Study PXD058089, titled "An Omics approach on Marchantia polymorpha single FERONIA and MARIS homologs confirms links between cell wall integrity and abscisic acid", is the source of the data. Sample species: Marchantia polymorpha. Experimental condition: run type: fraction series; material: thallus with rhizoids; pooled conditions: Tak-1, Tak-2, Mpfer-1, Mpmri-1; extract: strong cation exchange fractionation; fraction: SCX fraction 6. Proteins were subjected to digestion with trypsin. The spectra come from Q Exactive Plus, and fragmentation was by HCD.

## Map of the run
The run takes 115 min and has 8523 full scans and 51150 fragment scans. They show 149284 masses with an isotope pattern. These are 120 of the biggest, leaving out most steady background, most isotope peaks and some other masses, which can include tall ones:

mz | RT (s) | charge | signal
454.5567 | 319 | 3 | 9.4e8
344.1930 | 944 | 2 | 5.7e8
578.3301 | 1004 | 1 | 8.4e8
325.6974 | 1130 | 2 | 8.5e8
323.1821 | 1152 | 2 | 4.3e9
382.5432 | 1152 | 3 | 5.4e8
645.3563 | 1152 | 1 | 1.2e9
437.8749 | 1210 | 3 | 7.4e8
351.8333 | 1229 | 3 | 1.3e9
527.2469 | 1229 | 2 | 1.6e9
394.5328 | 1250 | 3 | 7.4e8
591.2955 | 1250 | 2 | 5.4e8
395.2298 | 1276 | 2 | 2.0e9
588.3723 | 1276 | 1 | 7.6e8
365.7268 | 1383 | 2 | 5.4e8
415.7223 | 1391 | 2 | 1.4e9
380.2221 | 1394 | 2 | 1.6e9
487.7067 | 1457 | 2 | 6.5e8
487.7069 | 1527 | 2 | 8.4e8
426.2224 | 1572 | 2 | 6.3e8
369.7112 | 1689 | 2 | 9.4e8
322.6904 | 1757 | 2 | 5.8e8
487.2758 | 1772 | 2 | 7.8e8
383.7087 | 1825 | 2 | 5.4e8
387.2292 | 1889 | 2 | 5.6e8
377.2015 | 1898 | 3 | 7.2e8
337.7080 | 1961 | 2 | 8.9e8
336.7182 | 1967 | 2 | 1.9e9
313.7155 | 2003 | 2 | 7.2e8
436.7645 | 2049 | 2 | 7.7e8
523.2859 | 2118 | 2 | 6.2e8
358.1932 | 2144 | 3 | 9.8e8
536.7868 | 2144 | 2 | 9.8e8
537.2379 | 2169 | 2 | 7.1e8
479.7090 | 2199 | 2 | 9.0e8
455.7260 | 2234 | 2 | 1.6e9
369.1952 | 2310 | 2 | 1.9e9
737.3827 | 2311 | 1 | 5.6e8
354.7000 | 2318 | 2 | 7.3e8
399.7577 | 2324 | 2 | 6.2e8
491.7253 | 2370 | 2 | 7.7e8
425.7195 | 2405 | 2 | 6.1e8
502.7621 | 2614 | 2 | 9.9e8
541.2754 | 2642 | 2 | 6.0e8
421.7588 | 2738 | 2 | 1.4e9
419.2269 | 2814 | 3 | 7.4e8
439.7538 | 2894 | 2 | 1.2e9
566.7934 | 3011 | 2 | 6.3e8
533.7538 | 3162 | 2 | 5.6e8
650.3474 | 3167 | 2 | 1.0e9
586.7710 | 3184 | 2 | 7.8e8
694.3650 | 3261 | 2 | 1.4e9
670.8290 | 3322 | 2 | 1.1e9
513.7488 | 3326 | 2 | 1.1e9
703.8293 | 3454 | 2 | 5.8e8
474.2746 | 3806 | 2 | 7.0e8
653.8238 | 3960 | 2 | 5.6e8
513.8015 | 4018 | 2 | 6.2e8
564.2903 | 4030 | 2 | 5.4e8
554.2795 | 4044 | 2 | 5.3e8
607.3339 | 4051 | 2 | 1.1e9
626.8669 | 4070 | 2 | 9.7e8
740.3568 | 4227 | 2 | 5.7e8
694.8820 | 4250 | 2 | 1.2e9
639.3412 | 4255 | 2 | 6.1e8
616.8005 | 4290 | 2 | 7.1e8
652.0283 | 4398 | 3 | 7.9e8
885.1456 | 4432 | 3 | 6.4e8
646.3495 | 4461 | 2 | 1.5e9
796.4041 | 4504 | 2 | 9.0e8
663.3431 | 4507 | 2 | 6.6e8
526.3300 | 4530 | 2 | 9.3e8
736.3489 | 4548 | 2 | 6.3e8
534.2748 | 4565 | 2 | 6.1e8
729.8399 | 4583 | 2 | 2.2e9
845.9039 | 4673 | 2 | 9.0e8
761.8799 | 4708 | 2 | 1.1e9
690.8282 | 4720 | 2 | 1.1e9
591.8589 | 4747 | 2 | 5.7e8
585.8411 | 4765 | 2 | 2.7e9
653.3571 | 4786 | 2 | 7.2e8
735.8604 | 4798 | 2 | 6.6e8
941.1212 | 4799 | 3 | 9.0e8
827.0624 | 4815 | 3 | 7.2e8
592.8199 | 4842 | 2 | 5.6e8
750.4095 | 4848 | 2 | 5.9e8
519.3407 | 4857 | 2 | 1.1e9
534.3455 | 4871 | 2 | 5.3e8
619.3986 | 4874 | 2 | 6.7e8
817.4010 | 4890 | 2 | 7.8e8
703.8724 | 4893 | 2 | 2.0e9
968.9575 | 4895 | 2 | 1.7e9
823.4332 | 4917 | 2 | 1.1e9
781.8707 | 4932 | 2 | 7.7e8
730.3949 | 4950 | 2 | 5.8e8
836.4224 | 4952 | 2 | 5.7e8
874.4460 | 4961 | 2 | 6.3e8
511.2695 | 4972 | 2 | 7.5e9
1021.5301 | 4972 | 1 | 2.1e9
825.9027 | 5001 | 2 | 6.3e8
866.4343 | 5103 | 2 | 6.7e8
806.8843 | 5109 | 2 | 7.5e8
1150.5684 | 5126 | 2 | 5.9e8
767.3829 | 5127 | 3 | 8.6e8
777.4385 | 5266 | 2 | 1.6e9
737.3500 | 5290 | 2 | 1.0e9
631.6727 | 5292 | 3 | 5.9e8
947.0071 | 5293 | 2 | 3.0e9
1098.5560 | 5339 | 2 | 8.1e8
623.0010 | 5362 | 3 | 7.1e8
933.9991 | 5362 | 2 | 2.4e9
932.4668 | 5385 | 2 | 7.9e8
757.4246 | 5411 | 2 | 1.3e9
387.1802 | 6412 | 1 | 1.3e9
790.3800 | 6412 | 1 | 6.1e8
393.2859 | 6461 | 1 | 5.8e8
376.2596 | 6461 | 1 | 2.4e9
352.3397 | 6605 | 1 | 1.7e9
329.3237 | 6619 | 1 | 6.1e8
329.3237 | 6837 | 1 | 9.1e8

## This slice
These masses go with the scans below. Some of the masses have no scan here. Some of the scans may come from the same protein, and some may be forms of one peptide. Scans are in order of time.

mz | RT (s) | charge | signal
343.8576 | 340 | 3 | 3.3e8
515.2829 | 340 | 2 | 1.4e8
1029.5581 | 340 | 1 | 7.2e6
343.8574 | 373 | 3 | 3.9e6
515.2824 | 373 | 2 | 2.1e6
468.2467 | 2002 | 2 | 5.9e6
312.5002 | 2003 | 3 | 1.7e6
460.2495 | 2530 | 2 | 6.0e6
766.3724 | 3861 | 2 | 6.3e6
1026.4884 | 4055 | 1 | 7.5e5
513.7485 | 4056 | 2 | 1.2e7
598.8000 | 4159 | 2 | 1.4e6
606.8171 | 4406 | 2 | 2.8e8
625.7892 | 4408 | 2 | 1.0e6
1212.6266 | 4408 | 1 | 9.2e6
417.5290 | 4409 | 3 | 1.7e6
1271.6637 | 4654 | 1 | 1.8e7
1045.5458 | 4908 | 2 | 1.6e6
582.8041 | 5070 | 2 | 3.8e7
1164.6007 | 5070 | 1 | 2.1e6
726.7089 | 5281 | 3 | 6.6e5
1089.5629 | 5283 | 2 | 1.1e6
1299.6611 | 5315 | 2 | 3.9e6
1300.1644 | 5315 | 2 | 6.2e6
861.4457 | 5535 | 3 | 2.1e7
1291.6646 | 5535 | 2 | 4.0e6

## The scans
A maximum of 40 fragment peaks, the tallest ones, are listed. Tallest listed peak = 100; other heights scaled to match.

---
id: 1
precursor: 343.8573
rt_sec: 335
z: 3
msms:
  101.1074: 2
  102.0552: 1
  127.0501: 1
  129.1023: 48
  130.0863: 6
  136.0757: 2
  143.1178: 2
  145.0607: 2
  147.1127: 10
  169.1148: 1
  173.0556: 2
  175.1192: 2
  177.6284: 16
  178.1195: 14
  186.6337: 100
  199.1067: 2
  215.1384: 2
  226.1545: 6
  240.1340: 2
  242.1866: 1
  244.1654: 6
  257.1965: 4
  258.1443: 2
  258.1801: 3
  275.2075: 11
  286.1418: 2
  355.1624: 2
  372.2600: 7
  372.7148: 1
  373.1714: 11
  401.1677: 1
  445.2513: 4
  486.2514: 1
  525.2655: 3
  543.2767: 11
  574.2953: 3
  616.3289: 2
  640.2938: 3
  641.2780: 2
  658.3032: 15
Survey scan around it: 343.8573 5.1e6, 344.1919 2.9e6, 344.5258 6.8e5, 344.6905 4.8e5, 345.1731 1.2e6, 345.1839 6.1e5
Candidate: DGLKEDPKK
Conf.: 0.99
From: Adenosylhomocysteinase (AXG93_4360s1170, A0A176W2L4)
Fragment annotation: 147.1127 y1+, 275.2075 y2+, 372.2600 y3+, 186.6337 y3++, 616.3289 y5+, 372.7148 y6++, 173.0556 b2+, 286.1418 b3+, 543.2767 b5+, 658.3032 b6+, 129.1023 y1-H2O+, 130.0863 y1-NH3+, 257.1965 y2-H2O+, 258.1801 y2-NH3+, 178.1195 y3-NH3++, 199.1067 b4-NH3++, 525.2655 b5-H2O+, 640.2938 b6-H2O+, 641.2780 b6-NH3+, 145.0607 a2+, 258.1443 a3+, 226.1545 int(PK), 242.1866 int(LK), 355.1624 int(KED-H2O), 373.1714 int(KED), 101.1074 imm K, 102.0552 imm E

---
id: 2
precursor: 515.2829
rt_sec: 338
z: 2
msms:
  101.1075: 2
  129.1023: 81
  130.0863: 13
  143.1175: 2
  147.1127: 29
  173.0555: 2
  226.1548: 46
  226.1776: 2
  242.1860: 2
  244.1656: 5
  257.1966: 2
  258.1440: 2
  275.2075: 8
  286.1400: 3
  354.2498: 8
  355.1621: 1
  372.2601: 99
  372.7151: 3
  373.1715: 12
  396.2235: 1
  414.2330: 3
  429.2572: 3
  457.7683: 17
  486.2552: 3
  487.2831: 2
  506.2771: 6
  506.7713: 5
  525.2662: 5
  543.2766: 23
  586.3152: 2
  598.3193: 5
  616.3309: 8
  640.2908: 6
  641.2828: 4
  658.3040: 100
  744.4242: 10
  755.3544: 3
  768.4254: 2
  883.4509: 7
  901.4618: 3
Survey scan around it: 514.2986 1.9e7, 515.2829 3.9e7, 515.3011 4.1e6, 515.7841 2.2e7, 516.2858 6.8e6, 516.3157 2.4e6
The same neutral mass as scan 1, in a different charge state and at about the same time. The peaks in common include that scan's b3+, b5+, b6+, y1+, y2+, y3+, y5+ and y6++.
Candidate: DGLKEDPKK
Conf.: 0.99
From: Adenosylhomocysteinase (AXG93_4360s1170, A0A176W2L4)
Fragment annotation: 147.1127 y1+, 275.2075 y2+, 372.2601 y3+, 487.2831 y4+, 616.3309 y5+, 744.4242 y6+, 372.7151 y6++, 429.2572 y7++, 457.7683 y8++, 173.0555 b2+, 286.1400 b3+, 414.2330 b4+, 543.2766 b5+, 658.3040 b6+, 755.3544 b7+, 883.4509 b8+, 129.1023 y1-H2O+, 130.0863 y1-NH3+, 257.1966 y2-H2O+, 354.2498 y3-H2O+, 598.3193 y5-H2O+, 396.2235 b4-H2O+, 525.2662 b5-H2O+, 640.2908 b6-H2O+, 641.2828 b6-NH3+, 258.1440 a3+, 506.2771 p-H2O++, 506.7713 p-NH3++, 226.1548 int(PK), 242.1860 int(LK), 355.1621 int(KED-H2O), 373.1715 int(KED), 486.2552 int(LKED), 101.1075 imm K

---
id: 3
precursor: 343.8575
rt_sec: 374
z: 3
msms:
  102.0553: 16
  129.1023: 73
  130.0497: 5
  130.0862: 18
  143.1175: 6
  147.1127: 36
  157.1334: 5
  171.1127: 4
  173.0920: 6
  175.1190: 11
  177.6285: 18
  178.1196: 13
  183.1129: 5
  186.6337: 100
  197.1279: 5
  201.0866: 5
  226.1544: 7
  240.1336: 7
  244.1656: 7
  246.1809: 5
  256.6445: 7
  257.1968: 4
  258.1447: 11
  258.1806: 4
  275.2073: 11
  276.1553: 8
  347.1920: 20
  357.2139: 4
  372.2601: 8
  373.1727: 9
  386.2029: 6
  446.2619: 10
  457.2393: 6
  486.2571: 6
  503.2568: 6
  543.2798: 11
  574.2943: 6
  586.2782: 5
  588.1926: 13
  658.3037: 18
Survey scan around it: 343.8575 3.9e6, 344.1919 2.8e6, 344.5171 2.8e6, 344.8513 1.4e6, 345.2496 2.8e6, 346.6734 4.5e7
The same neutral mass as scan 2, at another charge. The peaks in common include that scan's b5+, b6+, y1+, y2+ and y3+.
Candidate: DGLKEDPKK
Conf.: 0.99
From: Adenosylhomocysteinase (AXG93_4360s1170, A0A176W2L4)
Fragment annotation: 147.1127 y1+, 275.2073 y2+, 372.2601 y3+, 186.6337 y3++, 543.2798 b5+, 658.3037 b6+, 129.1023 y1-H2O+, 130.0862 y1-NH3+, 257.1968 y2-H2O+, 258.1806 y2-NH3+, 178.1196 y3-NH3++, 258.1447 a3+, 143.1175 int(GL-CO), 171.1127 int(GL), 226.1544 int(PK), 373.1727 int(KED), 486.2571 int(LKED), 102.0553 imm E

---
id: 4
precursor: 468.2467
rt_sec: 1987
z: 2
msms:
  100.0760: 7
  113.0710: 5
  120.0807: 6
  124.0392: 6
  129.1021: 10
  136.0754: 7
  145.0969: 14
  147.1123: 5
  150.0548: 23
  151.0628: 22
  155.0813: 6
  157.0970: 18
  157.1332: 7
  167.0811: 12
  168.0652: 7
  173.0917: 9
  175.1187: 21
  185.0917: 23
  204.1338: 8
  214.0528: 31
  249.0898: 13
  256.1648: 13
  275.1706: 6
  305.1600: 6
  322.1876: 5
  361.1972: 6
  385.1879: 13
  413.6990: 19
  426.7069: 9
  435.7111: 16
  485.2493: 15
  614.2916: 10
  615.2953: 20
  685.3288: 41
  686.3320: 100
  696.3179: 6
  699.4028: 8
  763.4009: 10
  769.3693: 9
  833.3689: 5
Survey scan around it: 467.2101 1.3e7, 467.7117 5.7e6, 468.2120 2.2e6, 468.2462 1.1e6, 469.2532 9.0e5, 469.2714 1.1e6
Candidate: ATDIM[Oxidation]IAGK
Conf.: 0.90
From: Adenosylhomocysteinase (AXG93_4360s1170, A0A176W2L4)
Fragment annotation: 147.1123 y1+, 204.1338 y2+, 275.1706 y3+, 763.4009 y7+, 173.0917 b2+, 129.1021 y1-H2O+, 699.4028 y7-CH4SO+, 155.0813 b2-H2O+, 145.0969 a2+

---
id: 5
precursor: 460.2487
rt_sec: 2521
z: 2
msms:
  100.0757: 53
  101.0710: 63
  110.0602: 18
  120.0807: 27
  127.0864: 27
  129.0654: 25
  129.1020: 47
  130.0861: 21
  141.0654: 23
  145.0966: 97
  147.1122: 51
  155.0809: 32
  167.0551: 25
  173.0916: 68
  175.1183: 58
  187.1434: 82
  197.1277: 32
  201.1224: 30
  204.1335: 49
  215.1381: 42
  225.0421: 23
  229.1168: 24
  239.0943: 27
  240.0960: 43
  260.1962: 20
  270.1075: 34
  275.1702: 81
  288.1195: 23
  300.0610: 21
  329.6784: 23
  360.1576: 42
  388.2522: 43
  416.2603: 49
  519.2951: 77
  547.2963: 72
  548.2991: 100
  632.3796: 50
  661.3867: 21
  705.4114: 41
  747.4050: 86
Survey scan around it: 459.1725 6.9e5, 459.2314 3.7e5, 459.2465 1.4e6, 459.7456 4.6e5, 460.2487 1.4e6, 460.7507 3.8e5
Relative to scan 4, this peptide measures about 16.00 Da lighter. Shared peaks include scan 4's b2+, y1+, y2+ and y3+. Moved by the same mass: scan 4's y7+ to 747.4050.
Candidate: ATDIMIAGK
Conf.: 0.99
From: Adenosylhomocysteinase (AXG93_4360s1170, A0A176W2L4)
Fragment annotation: 147.1122 y1+, 204.1335 y2+, 275.1702 y3+, 388.2522 y4+, 519.2951 y5+, 632.3796 y6+, 747.4050 y7+, 173.0916 b2+, 288.1195 b3+, 129.1020 y1-H2O+, 130.0861 y1-NH3+, 155.0809 b2-H2O+, 270.1075 b3-H2O+, 145.0966 a2+, 101.0710 int(AG-CO), 129.0654 int(AG), 201.1224 int(DI-CO), 229.1168 int(DI), 360.1576 int(DIM)

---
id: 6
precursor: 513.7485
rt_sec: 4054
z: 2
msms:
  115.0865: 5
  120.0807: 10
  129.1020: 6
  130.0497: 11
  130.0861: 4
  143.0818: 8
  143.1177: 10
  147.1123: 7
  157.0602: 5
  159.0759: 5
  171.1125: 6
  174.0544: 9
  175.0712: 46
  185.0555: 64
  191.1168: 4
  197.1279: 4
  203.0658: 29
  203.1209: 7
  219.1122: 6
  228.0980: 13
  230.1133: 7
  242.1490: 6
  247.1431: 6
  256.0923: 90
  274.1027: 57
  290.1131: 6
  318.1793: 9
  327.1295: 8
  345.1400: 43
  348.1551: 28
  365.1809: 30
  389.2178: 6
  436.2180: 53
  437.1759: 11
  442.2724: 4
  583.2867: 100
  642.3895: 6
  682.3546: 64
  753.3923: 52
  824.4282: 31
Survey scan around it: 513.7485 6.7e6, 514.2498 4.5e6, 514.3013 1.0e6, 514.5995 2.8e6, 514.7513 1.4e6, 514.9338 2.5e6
Candidate: DSAAVFAW[Dioxidation]K
Conf.: 0.90
From: Adenosylhomocysteinase (AXG93_4360s1170, A0A176W2L4)
Fragment annotation: 147.1123 y1+, 365.1809 y2+, 436.2180 y3+, 583.2867 y4+, 682.3546 y5+, 753.3923 y6+, 824.4282 y7+, 203.0658 b2+, 274.1027 b3+, 345.1400 b4+, 129.1020 y1-H2O+, 130.0861 y1-NH3+, 348.1551 y2-NH3+, 185.0555 b2-H2O+, 256.0923 b3-H2O+, 327.1295 b4-H2O+, 175.0712 a2+, 115.0865 int(AA-CO), 143.0818 int(AA), 143.1177 int(AV-CO), 159.0759 int(SA), 171.1125 int(AV), 191.1168 int(FA-CO), 219.1122 int(FA), 230.1133 int(SAA), 242.1490 int(AAV), 247.1431 int(VF), 290.1131 int(AW[Dioxidation]), 318.1793 int(AVF), 389.2178 int(AAVF), 120.0807 imm F

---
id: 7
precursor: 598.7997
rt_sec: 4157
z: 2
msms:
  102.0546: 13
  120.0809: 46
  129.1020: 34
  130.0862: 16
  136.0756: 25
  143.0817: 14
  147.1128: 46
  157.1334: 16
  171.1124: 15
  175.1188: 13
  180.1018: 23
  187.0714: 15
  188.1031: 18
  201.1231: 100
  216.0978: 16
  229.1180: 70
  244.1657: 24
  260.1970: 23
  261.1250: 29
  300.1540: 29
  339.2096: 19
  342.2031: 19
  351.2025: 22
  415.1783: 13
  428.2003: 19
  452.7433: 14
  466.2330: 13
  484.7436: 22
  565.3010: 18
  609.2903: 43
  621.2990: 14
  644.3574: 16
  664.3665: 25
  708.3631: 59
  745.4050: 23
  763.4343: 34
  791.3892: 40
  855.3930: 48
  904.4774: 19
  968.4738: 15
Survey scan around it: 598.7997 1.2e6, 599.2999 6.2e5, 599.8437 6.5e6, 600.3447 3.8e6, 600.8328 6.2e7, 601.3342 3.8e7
Candidate: DIIM[Oxidation]VSDM[Oxidation]IK
Conf.: 0.99
From: Adenosylhomocysteinase (AXG93_4360s1170, A0A176W2L4)
Fragment annotation: 147.1128 y1+, 260.1970 y2+, 609.2903 y5+, 708.3631 y6+, 855.3930 y7+, 428.2003 y7++, 968.4738 y8+, 484.7436 y8++, 229.1180 b2+, 342.2031 b3+, 129.1020 y1-H2O+, 130.0862 y1-NH3+, 644.3574 y6-CH4SO+, 904.4774 y8-CH4SO+, 452.7433 y8-CH4SO++, 201.1231 a2+, 261.1250 int(IM[Oxidation])

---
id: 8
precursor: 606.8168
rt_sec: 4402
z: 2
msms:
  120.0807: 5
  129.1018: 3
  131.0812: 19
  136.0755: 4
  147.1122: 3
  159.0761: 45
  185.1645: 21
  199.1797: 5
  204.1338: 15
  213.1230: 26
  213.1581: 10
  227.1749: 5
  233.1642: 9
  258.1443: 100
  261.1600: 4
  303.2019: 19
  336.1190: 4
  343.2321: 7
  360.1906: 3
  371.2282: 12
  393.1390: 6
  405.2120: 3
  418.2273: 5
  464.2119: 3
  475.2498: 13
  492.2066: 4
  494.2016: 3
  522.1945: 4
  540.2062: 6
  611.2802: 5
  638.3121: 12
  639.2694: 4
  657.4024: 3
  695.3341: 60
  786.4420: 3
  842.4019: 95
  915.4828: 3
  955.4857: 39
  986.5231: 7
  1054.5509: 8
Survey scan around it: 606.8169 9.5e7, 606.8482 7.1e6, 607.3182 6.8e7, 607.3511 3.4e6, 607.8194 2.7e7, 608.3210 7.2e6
Candidate: SAVIFGYGDVGK
Conf.: 0.99
From: Adenosylhomocysteinase (AXG93_4360s1170, A0A176W2L4)
Fragment annotation: 147.1122 y1+, 204.1338 y2+, 303.2019 y3+, 418.2273 y4+, 475.2498 y5+, 638.3121 y6+, 695.3341 y7+, 842.4019 y8+, 955.4857 y9+, 1054.5509 y10+, 159.0761 b2+, 258.1443 b3+, 371.2282 b4+, 129.1018 y1-H2O+, 131.0812 a2+, 343.2321 a4+, 185.1645 int(VI-CO), 213.1581 int(VI), 233.1642 int(IF-CO), 261.1600 int(IF), 336.1190 int(YGD), 393.1390 int(GYGD), 120.0807 imm F, 136.0755 imm Y
Probably co-isolated: LLAEEAAGIVAR, charge 2, m/z 606.85; its peaks: 227.1749 b2+, 657.4024 y7+, 786.4420 y8+, 915.4828 y9+, 986.5231 y10+

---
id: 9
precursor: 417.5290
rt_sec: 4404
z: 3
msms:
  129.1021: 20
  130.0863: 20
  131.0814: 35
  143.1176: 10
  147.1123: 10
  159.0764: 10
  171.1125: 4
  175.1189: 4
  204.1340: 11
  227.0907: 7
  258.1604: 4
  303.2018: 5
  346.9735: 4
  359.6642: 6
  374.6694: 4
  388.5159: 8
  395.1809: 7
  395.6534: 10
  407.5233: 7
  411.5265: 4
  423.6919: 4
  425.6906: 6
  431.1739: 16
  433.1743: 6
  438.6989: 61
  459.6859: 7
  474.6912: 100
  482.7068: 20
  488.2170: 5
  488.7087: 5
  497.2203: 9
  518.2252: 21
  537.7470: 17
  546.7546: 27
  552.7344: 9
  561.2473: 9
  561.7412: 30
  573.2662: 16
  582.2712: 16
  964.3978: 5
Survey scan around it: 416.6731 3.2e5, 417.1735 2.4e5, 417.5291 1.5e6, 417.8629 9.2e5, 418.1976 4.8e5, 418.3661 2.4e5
Compared with scan 8, the neutral mass is about 37.95 Da heavier. Recurring here: scan 8's b2+, y1+, y2+ and y3+.
Candidate: SAVIFGYGDVGK with a calcium ion in place of two protons (+37.947 Da) (unlocalised)
Conf.: 0.90
From: Adenosylhomocysteinase (AXG93_4360s1170, A0A176W2L4)
Fragment annotation: 147.1123 y1+, 204.1340 y2+, 303.2018 y3+, 497.2203 y9++, 546.7546 y10++, 582.2712 y11++, 388.5159 y11+++, 159.0764 b2+, 129.1021 y1-H2O+, 130.0863 y1-NH3+, 488.2170 y9-H2O++, 488.7087 y9-NH3++, 537.7470 y10-H2O++, 573.2662 y11-H2O++, 131.0814 a2+, 411.5265 p-H2O+++

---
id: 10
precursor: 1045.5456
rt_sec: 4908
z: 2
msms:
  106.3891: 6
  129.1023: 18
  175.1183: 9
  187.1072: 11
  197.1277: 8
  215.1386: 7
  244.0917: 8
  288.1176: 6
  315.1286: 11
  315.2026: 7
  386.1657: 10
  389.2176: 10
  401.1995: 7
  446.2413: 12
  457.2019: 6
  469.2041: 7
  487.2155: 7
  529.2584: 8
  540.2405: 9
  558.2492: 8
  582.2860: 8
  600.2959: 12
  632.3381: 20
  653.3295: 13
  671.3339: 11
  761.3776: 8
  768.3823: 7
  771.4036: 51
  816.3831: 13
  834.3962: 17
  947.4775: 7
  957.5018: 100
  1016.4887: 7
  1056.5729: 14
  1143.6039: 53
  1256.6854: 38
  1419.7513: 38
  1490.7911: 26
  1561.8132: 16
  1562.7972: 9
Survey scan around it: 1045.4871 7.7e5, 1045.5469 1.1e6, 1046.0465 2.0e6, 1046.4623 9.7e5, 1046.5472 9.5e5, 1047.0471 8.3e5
Candidate: LTADQAAYISVPVEGPYKPA
Conf.: 0.99
From: Adenosylhomocysteinase (AXG93_4360s1170, A0A176W2L4)
Fragment annotation: 187.1072 y2+, 315.2026 y3+, 632.3381 y6+, 761.3776 y7+, 957.5018 y9+, 1056.5729 y10+, 1143.6039 y11+, 1256.6854 y12+, 1419.7513 y13+, 1490.7911 y14+, 1561.8132 y15+, 215.1386 b2+, 401.1995 b4+, 529.2584 b5+, 600.2959 b6+, 671.3339 b7+, 834.3962 b8+, 947.4775 b9+, 197.1277 b2-H2O+, 582.2860 b6-H2O+, 653.3295 b7-H2O+, 816.3831 b8-H2O+, 1016.4887 b10-H2O+, 244.0917 int(DQ), 288.1176 int(TAD), 315.1286 int(ADQ), 386.1657 int(ADQA), 389.2176 int(PYK), 446.2413 int(GPYK)

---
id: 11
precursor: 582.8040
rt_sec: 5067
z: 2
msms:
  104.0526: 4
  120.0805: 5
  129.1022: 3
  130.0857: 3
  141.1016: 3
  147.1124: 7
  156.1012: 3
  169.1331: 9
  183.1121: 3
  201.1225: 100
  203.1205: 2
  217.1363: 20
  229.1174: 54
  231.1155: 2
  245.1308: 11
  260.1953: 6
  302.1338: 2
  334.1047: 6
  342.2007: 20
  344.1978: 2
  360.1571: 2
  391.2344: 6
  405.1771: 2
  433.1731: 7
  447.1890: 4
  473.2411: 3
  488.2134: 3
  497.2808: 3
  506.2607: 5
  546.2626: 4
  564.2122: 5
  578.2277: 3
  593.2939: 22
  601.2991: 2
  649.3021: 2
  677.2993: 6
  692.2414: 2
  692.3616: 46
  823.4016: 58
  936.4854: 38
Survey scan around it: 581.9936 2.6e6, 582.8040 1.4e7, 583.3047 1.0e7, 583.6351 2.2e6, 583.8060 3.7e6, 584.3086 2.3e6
Against scan 7, the neutral mass is about 31.99 Da lighter. Recurring here: that scan's b2+, b3+, y1+ and y2+. Moved by the same mass: that scan's y7+ to 823.4016, y8+ to 936.4854.
Candidate: DIIMVSDMIK
Conf.: 0.99
From: Adenosylhomocysteinase (AXG93_4360s1170, A0A176W2L4)
Fragment annotation: 147.1124 y1+, 260.1953 y2+, 391.2344 y3+, 506.2607 y4+, 593.2939 y5+, 692.3616 y6+, 823.4016 y7+, 936.4854 y8+, 229.1174 b2+, 342.2007 b3+, 473.2411 b4+, 129.1022 y1-H2O+, 130.0857 y1-NH3+, 201.1225 a2+, 203.1205 int(MV-CO), 217.1363 int(IM-CO), 231.1155 int(MV), 245.1308 int(IM), 302.1338 int(VSD), 334.1047 int(SDM), 344.1978 int(IMV), 360.1571 int(DMI), 433.1731 int(MVSD), 447.1890 int(SDMI), 104.0526 imm M

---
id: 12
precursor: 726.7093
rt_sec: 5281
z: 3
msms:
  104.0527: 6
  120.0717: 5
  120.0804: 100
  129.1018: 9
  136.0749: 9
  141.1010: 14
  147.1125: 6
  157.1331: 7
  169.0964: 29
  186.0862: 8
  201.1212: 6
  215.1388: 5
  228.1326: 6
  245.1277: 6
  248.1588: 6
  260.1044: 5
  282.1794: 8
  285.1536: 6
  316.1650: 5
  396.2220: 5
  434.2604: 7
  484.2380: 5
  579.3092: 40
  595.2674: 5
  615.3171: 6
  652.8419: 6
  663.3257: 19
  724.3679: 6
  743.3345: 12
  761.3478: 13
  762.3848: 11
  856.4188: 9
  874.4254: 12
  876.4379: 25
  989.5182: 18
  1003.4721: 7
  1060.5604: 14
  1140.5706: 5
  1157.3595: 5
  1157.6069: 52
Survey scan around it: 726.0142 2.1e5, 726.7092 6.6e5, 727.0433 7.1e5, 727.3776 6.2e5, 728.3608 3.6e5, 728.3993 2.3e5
Candidate: MQETGTLLFPAINVNDSVTK
Conf.: 0.99
From: Adenosylhomocysteinase (AXG93_4360s1170, A0A176W2L4)
Fragment annotation: 147.1125 y1+, 248.1588 y2+, 434.2604 y4+, 663.3257 y6+, 762.3848 y7+, 876.4379 y8+, 989.5182 y9+, 1060.5604 y10+, 1157.6069 y11+, 579.3092 y11++, 652.8419 y12++, 260.1044 b2+, 761.3478 b7+, 874.4254 b8+, 129.1018 y1-H2O+, 1140.5706 y11-NH3+, 743.3345 b7-H2O+, 856.4188 b8-H2O+, 1003.4721 b9-H2O+, 141.1010 int(PA-CO), 169.0964 int(PA), 201.1212 int(VT), 215.1388 int(TL), 228.1326 int(IN), 245.1277 int(FP), 282.1794 int(PAI), 316.1650 int(FPA), 396.2220 int(PAIN), 104.0527 imm M, 120.0804 imm F

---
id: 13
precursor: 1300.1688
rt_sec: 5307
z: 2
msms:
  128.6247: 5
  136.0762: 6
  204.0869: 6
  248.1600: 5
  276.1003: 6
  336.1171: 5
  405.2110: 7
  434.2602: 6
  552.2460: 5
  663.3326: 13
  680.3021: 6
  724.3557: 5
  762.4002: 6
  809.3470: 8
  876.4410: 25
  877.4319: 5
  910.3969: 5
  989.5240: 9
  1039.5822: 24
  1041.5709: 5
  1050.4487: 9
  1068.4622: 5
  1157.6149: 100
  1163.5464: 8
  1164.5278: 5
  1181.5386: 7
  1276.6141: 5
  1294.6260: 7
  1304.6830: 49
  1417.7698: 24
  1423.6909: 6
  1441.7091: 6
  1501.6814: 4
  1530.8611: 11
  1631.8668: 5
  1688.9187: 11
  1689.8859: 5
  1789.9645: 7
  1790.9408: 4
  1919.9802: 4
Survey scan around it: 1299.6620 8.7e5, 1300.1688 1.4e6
Candidate: LYQM[Oxidation]QETGTLLFPAINVNDSVTK selected as M+1
Conf.: 0.90
From: Adenosylhomocysteinase (AXG93_4360s1170, A0A176W2L4)
Fragment annotation: 248.1600 y2+, 434.2602 y4+, 663.3326 y6+, 762.4002 y7+, 876.4410 y8+, 989.5240 y9+, 1157.6149 y11+, 1304.6830 y12+, 1417.7698 y13+, 1530.8611 y14+, 1688.9187 y16+, 1789.9645 y17+, 405.2110 b3+, 552.2460 b4+, 680.3021 b5+, 809.3470 b6+, 910.3969 b7+, 1068.4622 b9+, 1181.5386 b10+, 1294.6260 b11+, 1441.7091 b12+, 1050.4487 b9-H2O+, 1163.5464 b10-H2O+, 1164.5278 b10-NH3+, 1276.6141 b11-H2O+, 1423.6909 b12-H2O+, 276.1003 int(QM[Oxidation]), 136.0762 imm Y

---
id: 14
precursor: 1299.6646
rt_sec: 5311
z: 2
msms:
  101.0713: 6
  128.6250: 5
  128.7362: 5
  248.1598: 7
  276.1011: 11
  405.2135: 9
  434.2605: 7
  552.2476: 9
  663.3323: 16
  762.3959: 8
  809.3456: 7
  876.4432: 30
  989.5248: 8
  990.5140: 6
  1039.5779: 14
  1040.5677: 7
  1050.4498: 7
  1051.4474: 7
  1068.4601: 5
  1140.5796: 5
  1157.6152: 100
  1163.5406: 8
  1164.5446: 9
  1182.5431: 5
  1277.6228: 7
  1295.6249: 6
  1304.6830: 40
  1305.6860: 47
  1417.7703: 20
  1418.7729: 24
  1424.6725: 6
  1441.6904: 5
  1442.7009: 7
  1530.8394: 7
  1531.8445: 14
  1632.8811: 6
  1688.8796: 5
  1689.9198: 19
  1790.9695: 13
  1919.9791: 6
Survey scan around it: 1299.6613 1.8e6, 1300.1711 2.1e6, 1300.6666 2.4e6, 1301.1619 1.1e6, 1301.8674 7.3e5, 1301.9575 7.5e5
Against scan 12, the neutral mass is about 420.21 Da heavier. Recurring here: scan 12's y2+, y4+, y6+, y7+, y8+, y9+ and y11+.
Candidate: LYQM[Oxidation]QETGTLLFPAINVNDSVTK
Conf.: 0.99
From: Adenosylhomocysteinase (AXG93_4360s1170, A0A176W2L4)
Fragment annotation: 248.1598 y2+, 434.2605 y4+, 663.3323 y6+, 762.3959 y7+, 876.4432 y8+, 989.5248 y9+, 1157.6152 y11+, 1304.6830 y12+, 1417.7703 y13+, 1530.8394 y14+, 405.2135 b3+, 552.2476 b4+, 809.3456 b6+, 1068.4601 b9+, 1441.6904 b12+, 1140.5796 y11-NH3+, 1050.4498 b9-H2O+, 1051.4474 b9-NH3+, 1163.5406 b10-H2O+, 1277.6228 b11-NH3+, 1424.6725 b12-NH3+, 276.1011 int(QM[Oxidation]), 101.0713 imm Q, 1164.5446 b10-H2O+ iso1, 1305.6860 y12+ iso1, 1418.7729 y13+ iso1, 1442.7009 b12+ iso1

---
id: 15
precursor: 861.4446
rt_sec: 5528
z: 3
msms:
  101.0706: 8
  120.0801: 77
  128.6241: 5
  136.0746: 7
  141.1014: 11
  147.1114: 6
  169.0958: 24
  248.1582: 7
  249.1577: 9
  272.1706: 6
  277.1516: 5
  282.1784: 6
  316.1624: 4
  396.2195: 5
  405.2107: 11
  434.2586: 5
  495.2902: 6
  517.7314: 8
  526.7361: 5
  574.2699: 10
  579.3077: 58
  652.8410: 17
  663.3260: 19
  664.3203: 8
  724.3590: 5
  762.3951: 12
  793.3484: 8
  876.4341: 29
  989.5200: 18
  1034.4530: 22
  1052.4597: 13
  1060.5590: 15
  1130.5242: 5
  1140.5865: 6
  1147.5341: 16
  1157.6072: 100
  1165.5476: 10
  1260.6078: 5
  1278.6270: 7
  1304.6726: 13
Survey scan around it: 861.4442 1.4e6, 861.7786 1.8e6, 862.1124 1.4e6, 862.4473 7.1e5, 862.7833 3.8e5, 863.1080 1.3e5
Compared with scan 14, this peptide measures about 16.00 Da lighter. Recurring here: that scan's y2+, y4+, y6+, y7+, y8+, y9+, y11+ and y12+. Shifted by that mass: scan 14's b6+ to 793.3484, b9+ to 1052.4597.
Candidate: LYQMQETGTLLFPAINVNDSVTK
Conf.: 0.99
From: Adenosylhomocysteinase (AXG93_4360s1170, A0A176W2L4)
Fragment annotation: 147.1114 y1+, 248.1582 y2+, 434.2586 y4+, 663.3260 y6+, 762.3951 y7+, 876.4341 y8+, 989.5200 y9+, 1060.5590 y10+, 1157.6072 y11+, 579.3077 y11++, 1304.6726 y12+, 652.8410 y12++, 277.1516 b2+, 405.2107 b3+, 793.3484 b6+, 1052.4597 b9+, 1165.5476 b10+, 1278.6270 b11+, 1140.5865 y11-NH3+, 1034.4530 b9-H2O+, 1147.5341 b10-H2O+, 1260.6078 b11-H2O+, 249.1577 a2+, 141.1014 int(PA-CO), 169.0958 int(PA), 282.1784 int(PAI), 316.1624 int(FPA), 396.2195 int(PAIN), 495.2902 int(PAINV), 101.0706 imm Q, 120.0801 imm F, 136.0746 imm Y

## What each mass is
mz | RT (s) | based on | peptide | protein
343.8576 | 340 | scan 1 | DGLKEDPKK | Adenosylhomocysteinase (A0A176W2L4)
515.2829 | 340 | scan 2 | DGLKEDPKK | Adenosylhomocysteinase (A0A176W2L4)
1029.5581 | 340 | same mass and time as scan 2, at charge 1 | DGLKEDPKK | Adenosylhomocysteinase (A0A176W2L4)
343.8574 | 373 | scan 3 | DGLKEDPKK | Adenosylhomocysteinase (A0A176W2L4)
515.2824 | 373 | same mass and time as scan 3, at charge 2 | DGLKEDPKK | Adenosylhomocysteinase (A0A176W2L4)
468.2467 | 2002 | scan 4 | ATDIM[Oxidation]IAGK | Adenosylhomocysteinase (A0A176W2L4)
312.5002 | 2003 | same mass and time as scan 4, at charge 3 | ATDIM[Oxidation]IAGK | Adenosylhomocysteinase (A0A176W2L4)
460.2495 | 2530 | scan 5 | ATDIMIAGK | Adenosylhomocysteinase (A0A176W2L4)
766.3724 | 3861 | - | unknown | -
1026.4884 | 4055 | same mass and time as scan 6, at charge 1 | DSAAVFAW[Dioxidation]K | Adenosylhomocysteinase (A0A176W2L4)
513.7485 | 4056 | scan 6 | DSAAVFAW[Dioxidation]K | Adenosylhomocysteinase (A0A176W2L4)
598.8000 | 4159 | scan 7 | DIIM[Oxidation]VSDM[Oxidation]IK | Adenosylhomocysteinase (A0A176W2L4)
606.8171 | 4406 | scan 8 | SAVIFGYGDVGK | Adenosylhomocysteinase (A0A176W2L4)
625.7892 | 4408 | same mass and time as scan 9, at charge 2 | SAVIFGYGDVGK + a calcium ion in place of two protons (+37.947 Da) (site open) | Adenosylhomocysteinase (A0A176W2L4)
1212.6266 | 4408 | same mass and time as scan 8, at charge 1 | SAVIFGYGDVGK | Adenosylhomocysteinase (A0A176W2L4)
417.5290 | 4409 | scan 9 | SAVIFGYGDVGK, carrying a calcium ion in place of two protons (+37.947 Da) at an undetermined site | Adenosylhomocysteinase (A0A176W2L4)
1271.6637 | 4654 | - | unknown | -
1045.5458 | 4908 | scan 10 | LTADQAAYISVPVEGPYKPA | Adenosylhomocysteinase (A0A176W2L4)
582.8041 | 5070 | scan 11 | DIIMVSDMIK | Adenosylhomocysteinase (A0A176W2L4)
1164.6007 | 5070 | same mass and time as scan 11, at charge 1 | DIIMVSDMIK | Adenosylhomocysteinase (A0A176W2L4)
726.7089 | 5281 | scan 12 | MQETGTLLFPAINVNDSVTK | Adenosylhomocysteinase (A0A176W2L4)
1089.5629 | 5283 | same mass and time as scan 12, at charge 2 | MQETGTLLFPAINVNDSVTK | Adenosylhomocysteinase (A0A176W2L4)
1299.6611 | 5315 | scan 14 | LYQM[Oxidation]QETGTLLFPAINVNDSVTK | Adenosylhomocysteinase (A0A176W2L4)
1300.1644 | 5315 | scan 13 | LYQM[Oxidation]QETGTLLFPAINVNDSVTK selected as M+1 | Adenosylhomocysteinase (A0A176W2L4)
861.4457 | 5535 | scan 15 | LYQMQETGTLLFPAINVNDSVTK | Adenosylhomocysteinase (A0A176W2L4)
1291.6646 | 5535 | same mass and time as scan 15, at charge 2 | LYQMQETGTLLFPAINVNDSVTK | Adenosylhomocysteinase (A0A176W2L4)

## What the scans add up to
- Scans 1, 2, 3, 4, 5, 6, 7, 8, 9, 10, 11, 12, 13, 14 and 15: 8 peptides of Adenosylhomocysteinase (AXG93_4360s1170, A0A176W2L4). These scans cover residues 217-225, 298-306, 328-350, 370-390, 444-453 and 577-596 of its 600 residues.